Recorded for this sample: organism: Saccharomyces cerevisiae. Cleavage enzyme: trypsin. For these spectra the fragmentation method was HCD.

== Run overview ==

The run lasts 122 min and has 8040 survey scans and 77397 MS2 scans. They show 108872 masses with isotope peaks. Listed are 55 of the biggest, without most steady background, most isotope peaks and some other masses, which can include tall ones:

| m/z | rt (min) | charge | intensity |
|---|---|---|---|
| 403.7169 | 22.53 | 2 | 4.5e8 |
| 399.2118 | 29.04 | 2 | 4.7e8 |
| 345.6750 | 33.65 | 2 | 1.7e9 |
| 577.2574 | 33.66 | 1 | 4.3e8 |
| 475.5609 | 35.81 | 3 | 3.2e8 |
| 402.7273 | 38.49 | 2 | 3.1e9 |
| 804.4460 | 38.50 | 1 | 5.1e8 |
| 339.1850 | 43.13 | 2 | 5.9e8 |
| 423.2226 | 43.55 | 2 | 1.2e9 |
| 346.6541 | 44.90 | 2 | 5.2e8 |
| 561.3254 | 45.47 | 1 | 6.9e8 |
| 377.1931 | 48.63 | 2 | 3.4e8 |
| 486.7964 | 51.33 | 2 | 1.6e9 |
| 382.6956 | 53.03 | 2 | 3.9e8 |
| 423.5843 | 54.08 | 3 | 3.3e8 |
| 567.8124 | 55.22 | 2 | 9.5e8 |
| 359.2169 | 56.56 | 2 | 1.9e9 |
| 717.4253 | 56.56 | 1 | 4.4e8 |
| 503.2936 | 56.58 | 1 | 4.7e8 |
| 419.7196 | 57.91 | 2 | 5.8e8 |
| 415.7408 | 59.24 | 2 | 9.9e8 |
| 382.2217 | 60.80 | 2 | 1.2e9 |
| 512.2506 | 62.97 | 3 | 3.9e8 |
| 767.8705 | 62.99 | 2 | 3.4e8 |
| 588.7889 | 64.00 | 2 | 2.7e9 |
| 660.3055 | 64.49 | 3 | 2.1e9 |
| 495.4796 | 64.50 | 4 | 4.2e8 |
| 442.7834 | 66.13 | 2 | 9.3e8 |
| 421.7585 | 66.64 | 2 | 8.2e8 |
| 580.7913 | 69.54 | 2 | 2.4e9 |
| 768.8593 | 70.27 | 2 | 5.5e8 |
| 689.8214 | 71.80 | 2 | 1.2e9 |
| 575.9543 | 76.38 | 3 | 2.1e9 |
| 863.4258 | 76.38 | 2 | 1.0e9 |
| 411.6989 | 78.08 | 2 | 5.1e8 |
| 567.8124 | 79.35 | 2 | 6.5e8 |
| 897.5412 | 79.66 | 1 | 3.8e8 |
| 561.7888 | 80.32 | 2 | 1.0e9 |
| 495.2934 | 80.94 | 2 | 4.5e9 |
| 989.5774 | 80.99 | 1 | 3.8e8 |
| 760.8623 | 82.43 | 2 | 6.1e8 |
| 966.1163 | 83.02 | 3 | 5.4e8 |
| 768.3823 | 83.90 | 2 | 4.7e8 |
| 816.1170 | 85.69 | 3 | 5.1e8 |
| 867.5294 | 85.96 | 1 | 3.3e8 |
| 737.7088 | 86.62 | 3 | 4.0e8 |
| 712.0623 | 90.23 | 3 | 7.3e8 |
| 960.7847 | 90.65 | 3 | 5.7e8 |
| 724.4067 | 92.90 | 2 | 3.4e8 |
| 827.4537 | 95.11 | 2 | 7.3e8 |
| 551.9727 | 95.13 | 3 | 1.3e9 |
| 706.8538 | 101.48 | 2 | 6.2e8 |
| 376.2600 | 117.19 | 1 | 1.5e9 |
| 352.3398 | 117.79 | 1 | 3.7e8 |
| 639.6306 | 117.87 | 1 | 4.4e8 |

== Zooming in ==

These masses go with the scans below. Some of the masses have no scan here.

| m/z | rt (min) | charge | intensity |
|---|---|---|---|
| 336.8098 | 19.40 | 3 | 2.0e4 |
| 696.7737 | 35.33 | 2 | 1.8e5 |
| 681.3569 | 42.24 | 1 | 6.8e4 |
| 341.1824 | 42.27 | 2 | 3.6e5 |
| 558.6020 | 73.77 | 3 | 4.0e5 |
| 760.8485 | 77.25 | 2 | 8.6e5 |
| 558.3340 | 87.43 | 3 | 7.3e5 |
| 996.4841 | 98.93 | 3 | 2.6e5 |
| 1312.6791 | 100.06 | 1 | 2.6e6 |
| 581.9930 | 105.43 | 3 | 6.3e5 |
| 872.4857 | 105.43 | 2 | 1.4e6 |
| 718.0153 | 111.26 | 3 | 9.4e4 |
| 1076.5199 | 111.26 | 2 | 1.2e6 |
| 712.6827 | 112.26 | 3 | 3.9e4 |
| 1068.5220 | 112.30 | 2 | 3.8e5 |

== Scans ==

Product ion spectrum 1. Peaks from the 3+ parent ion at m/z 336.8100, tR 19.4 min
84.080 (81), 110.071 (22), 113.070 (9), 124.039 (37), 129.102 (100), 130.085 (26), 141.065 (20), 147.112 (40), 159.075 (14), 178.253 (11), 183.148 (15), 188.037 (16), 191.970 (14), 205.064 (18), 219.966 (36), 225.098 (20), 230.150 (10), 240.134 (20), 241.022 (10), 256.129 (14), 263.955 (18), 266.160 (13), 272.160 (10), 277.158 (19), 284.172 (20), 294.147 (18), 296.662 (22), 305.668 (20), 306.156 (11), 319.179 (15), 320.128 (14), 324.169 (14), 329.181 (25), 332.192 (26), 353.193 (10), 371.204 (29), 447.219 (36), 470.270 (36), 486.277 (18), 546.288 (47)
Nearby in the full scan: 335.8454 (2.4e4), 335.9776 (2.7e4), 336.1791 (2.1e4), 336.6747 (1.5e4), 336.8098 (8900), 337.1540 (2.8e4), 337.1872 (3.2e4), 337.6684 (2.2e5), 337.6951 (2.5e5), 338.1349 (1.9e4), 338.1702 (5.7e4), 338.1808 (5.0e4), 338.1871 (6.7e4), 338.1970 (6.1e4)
Peaks accounted for: 147.112 (y1) | 284.172 (y2) | 371.204 (y3) | 129.102 (y1-H2O) | 130.085 (y1-NH3) | 266.160 (y2-H2O) | 353.193 (y3-H2O) | 84.080 (imm K-NH3) | 110.071 (imm H)
Potential peptides: {"[+42.0106]-M[+15.9949]C[+71.0371]HHSHK": "55%", "other": "45%"}

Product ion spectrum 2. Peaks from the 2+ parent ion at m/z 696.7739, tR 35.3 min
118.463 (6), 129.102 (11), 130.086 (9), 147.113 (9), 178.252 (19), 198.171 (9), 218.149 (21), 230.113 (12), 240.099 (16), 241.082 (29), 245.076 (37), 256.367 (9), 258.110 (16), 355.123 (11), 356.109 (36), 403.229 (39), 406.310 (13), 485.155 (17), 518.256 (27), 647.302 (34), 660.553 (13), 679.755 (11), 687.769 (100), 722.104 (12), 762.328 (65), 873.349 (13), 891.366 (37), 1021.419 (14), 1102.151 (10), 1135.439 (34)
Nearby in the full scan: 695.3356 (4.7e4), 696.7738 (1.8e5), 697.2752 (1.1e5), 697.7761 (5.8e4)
Peaks accounted for: 147.113 (y1) | 218.149 (y2) | 403.229 (y4) | 518.256 (y5) | 647.302 (y6) | 762.328 (y7) | 891.366 (y8) | 1135.439 (y10) | 258.110 (b2) | 129.102 (y1-H2O) | 130.086 (y1-NH3) | 873.349 (y8-H2O) | 240.099 (b2-H2O) | 241.082 (b2-NH3) | 355.123 (b3-H2O) | 356.109 (b3-NH3) | 485.155 (b4-NH3) | 230.113 (a2) | 687.769 (prec-H2O 2+) | 245.076 (int ED)
Potential peptides: {"QEDEEDEDGQAK": "99%"}

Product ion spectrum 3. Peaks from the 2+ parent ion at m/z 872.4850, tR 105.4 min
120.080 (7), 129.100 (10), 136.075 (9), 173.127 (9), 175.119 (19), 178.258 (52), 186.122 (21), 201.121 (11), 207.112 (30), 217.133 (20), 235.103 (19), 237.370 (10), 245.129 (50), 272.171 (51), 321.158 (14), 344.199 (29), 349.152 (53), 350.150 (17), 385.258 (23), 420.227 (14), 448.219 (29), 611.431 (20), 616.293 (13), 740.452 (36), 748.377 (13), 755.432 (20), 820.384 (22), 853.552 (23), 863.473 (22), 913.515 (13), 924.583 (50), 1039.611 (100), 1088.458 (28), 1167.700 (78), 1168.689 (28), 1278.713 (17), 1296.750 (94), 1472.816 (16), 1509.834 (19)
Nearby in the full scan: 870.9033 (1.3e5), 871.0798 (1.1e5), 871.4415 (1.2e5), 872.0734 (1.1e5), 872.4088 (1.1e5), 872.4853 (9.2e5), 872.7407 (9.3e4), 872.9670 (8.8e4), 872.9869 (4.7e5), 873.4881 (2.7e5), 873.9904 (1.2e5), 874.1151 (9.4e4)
Peaks accounted for: 175.119 (y1) | 272.171 (y2) | 385.258 (y3) | 611.431 (y5) | 740.452 (y6) | 853.552 (y7) | 924.583 (y8) | 1039.611 (y9) | 1167.700 (y10) | 1296.750 (y11) | 1509.834 (y13) | 755.432 (y13 2+) | 235.103 (b2) | 349.152 (b3) | 448.219 (b4) | 820.384 (b7) | 1472.816 (b13) | 207.112 (a2) | 321.158 (a3) | 863.473 (prec-H2O 2+) | 120.080 (imm F)
Potential peptides: {"SFNVEKDAIELLIPR": "99%"}

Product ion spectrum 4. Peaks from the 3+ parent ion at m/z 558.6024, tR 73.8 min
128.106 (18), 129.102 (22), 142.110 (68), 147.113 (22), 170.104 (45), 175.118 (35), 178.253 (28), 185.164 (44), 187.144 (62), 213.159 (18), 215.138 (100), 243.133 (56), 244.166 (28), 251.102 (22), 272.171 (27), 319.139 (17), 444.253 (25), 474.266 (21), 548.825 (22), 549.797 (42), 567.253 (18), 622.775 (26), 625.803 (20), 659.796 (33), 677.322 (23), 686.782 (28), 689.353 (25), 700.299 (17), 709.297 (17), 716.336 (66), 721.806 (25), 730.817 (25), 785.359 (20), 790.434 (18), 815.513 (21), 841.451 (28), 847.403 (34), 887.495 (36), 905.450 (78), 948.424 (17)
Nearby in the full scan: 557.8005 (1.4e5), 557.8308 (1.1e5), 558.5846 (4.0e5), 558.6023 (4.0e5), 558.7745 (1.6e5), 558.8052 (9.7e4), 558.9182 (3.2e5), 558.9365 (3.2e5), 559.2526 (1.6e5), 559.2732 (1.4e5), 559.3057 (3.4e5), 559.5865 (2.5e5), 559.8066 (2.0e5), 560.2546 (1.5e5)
Peaks accounted for: 319.139 (y2) | 785.359 (y6) | 948.424 (y7) | 567.253 (y9 2+) | 659.796 (y11 2+) | 716.336 (y12 2+) | 243.133 (b2) | 622.775 (y10-NH3 2+) | 215.138 (a2)
Potential peptides: {"LELGQGQYHSIEHY": "90%"}

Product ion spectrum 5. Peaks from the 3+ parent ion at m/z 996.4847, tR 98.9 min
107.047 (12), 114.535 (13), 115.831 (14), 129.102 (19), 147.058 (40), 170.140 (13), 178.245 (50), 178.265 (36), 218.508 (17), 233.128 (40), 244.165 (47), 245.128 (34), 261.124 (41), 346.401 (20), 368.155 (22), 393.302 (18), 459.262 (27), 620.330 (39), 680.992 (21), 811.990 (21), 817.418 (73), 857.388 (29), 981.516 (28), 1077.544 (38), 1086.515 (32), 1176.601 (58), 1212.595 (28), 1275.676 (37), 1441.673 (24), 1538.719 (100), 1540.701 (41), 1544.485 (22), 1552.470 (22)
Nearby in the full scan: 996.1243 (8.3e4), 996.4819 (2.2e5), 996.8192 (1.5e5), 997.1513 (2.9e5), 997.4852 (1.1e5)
Peaks accounted for: 244.165 (y2) | 620.330 (y6) | 981.516 (y9) | 1441.673 (y13) | 1538.719 (y14) | 817.418 (b7) | 1077.544 (b9) | 1176.601 (b10) | 1275.676 (b11) | 129.102 (y1-H2O) | 233.128 (int PY-CO) | 261.124 (int PY) | 459.262 (int VPYV)
Potential peptides: {"KNEAFQVPYVVC[+71.0371]PDDTETLFSSTTPK": "90%"}

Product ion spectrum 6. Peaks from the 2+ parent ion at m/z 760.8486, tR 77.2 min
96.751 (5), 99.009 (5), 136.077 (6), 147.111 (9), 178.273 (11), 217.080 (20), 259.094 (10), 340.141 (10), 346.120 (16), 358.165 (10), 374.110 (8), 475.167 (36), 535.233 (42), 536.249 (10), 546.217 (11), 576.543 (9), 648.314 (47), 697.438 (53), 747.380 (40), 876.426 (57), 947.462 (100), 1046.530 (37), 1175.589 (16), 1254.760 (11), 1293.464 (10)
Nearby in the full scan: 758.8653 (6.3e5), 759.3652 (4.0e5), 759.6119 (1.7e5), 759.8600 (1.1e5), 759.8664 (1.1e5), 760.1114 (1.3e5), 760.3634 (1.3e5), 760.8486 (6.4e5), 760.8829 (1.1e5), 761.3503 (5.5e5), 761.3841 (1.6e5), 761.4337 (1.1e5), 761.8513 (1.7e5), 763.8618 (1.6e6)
Peaks accounted for: 535.233 (y4) | 648.314 (y5) | 747.380 (y6) | 876.426 (y7) | 947.462 (y8) | 1046.530 (y9) | 217.080 (b2) | 346.120 (b3) | 475.167 (b4) | 259.094 (int EE)
Potential peptides: {"TDEEVAEVIGC[+71.0371]ER": "90%"}

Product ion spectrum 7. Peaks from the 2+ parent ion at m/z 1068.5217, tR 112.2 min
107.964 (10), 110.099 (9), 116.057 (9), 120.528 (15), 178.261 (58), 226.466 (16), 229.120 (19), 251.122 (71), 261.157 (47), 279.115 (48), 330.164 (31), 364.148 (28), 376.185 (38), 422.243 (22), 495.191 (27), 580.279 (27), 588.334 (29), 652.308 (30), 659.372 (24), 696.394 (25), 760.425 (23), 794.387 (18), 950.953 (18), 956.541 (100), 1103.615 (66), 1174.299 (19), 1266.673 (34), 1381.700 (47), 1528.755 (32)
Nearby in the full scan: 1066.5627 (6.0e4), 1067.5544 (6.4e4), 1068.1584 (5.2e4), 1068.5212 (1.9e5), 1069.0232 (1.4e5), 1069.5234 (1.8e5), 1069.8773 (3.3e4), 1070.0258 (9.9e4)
Peaks accounted for: 261.157 (y2) | 376.185 (y3) | 588.334 (y5) | 659.372 (y6) | 760.425 (y7) | 956.541 (y9) | 1103.615 (y10) | 1266.673 (y11) | 1381.700 (y12) | 1528.755 (y13) | 279.115 (b2) | 495.191 (b4) | 251.122 (a2) | 229.120 (int DL) | 330.164 (int TDL) | 364.148 (int FTD)
Potential peptides: {"MFTDLFDYFPVTALVDNK": "99%"}

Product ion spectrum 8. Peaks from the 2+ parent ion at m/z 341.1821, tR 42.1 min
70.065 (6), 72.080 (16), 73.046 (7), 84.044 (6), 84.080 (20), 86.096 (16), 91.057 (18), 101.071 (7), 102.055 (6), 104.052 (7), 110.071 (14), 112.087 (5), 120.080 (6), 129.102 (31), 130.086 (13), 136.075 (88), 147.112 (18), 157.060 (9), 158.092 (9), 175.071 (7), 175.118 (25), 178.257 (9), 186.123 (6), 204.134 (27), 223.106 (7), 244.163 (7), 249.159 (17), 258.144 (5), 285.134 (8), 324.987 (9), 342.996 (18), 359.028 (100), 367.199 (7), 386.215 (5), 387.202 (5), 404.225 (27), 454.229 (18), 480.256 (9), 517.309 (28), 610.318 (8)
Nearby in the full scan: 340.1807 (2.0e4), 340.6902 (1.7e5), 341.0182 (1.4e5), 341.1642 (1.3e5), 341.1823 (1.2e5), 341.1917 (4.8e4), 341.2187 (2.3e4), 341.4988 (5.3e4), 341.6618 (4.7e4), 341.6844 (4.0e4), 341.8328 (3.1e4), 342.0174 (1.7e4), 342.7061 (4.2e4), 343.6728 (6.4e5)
Peaks accounted for: 147.112 (y1) | 204.134 (y2) | 367.199 (y3) | 454.229 (y4) | 610.318 (y6) | 129.102 (y1-H2O) | 130.086 (y1-NH3) | 186.123 (y2-H2O) | 101.071 (a2) | 72.080 (imm V) | 84.080 (imm K-NH3) | 136.075 (imm Y)
Potential peptides: {"AGVSYGK": "99%"}

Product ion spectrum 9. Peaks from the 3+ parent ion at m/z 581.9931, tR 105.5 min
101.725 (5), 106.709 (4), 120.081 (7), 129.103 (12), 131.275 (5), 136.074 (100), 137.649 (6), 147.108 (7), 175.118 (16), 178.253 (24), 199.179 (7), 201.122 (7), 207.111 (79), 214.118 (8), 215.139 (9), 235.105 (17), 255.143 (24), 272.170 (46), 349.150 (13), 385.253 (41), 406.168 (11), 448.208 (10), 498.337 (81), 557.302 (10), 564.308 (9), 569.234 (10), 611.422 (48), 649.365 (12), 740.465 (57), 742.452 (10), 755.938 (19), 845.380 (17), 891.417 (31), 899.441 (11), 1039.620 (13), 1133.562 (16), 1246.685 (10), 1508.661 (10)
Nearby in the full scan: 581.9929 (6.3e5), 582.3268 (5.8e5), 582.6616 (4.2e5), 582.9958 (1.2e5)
Same neutral mass as scan 3, at another charge and at about the same time. The peaks in common include that scan's b2, b3, y1, y2, y3, y5, y6 and y9.
Peaks accounted for: 175.118 (y1) | 272.170 (y2) | 385.253 (y3) | 498.337 (y4) | 611.422 (y5) | 740.465 (y6) | 1039.620 (y9) | 235.105 (b2) | 349.150 (b3) | 891.417 (b8) | 255.143 (y2-NH3) | 207.111 (a2) | 214.118 (int NV) | 120.081 (imm F)
Potential peptides: {"SFNVEKDAIELLIPR": "99%"}

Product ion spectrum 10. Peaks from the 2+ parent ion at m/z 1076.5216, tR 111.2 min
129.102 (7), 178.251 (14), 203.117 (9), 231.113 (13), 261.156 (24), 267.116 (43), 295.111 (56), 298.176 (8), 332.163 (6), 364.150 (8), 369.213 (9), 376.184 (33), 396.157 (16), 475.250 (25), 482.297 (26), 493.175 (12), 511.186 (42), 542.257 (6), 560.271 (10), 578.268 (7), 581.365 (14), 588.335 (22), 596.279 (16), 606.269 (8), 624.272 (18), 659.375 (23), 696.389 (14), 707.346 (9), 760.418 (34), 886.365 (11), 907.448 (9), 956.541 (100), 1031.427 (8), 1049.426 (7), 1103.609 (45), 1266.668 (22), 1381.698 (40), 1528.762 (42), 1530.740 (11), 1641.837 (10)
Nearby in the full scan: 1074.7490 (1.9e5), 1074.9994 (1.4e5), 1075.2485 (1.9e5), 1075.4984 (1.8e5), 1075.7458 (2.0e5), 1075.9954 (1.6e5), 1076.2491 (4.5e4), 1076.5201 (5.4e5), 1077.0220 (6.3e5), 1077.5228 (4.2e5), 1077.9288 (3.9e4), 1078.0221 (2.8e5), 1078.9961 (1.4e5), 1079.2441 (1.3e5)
Against scan 7, this peptide measures about 16.00 Da heavier. Shared peaks include scan 7's y5, y6, y7, y9, y10, y11, y12 and y13. Shifted by that mass: that scan's b2 to 295.111, b4 to 511.186.
Peaks accounted for: 261.156 (y2) | 376.184 (y3) | 475.250 (y4) | 588.335 (y5) | 659.375 (y6) | 760.418 (y7) | 956.541 (y9) | 1103.609 (y10) | 1266.668 (y11) | 1381.698 (y12) | 1528.762 (y13) | 1641.837 (y14) | 295.111 (b2) | 396.157 (b3) | 511.186 (b4) | 624.272 (b5) | 886.365 (b7) | 1049.426 (b8) | 129.102 (y1-H2O) | 231.113 (b2-CH4SO) | 332.163 (b3-CH4SO) | 493.175 (b4-H2O) | 560.271 (b5-CH4SO) | 1031.427 (b8-H2O) | 267.116 (a2) | 596.279 (a5) | 298.176 (int PVT) | 364.150 (int FTD) | 369.213 (int PVTA) | 482.297 (int PVTAL) | 581.365 (int PVTALV)
Potential peptides: {"M(+15.99)FTDLFDYFPVTALVDNK": "99%"}

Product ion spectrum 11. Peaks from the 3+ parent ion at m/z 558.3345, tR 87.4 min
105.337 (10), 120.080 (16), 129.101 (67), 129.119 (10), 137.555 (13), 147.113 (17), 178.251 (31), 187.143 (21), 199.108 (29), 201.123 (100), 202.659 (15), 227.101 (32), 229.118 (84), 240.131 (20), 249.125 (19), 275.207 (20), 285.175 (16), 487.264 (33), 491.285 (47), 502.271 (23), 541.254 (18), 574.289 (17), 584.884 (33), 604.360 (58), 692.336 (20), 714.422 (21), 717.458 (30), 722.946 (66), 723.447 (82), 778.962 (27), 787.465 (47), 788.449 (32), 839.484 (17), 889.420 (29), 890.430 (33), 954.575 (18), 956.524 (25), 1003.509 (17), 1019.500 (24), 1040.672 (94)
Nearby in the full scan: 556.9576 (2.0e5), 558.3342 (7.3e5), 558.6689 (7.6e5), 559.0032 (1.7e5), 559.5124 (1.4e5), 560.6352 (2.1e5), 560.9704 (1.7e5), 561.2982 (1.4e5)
Peaks accounted for: 147.113 (y1) | 275.207 (y2) | 491.285 (y4) | 604.360 (y5) | 717.458 (y6) | 1040.672 (y9) | 584.884 (y10 2+) | 722.946 (y12 2+) | 787.465 (y13 2+) | 229.118 (b2) | 129.101 (y1-H2O) | 714.422 (y12-NH3 2+) | 778.962 (y13-NH3 2+) | 201.123 (a2) | 120.080 (imm F) | 723.447 (y12 2+ 13C)
Potential peptides: {"VEFEKPLLLLSEKK": "99%"}

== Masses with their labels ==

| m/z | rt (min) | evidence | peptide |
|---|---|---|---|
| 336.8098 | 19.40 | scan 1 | [+42.0106]-M[+15.9949]C[+71.0371]HHSHK (uncertain) |
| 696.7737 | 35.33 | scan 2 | QEDEEDEDGQAK |
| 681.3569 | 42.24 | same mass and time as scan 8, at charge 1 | AGVSYGK |
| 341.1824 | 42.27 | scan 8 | AGVSYGK |
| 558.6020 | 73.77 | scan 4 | LELGQGQYHSIEHY |
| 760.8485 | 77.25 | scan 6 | TDEEVAEVIGC[+71.0371]ER |
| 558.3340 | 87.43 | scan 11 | VEFEKPLLLLSEKK |
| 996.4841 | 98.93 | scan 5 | KNEAFQVPYVVC[+71.0371]PDDTETLFSSTTPK |
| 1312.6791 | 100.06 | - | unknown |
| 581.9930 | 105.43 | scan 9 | SFNVEKDAIELLIPR |
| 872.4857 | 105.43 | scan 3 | SFNVEKDAIELLIPR |
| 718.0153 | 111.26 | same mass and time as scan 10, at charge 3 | M(+15.99)FTDLFDYFPVTALVDNK |
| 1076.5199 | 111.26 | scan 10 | M(+15.99)FTDLFDYFPVTALVDNK |
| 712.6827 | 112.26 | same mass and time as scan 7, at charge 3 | MFTDLFDYFPVTALVDNK |
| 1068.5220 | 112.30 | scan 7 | MFTDLFDYFPVTALVDNK |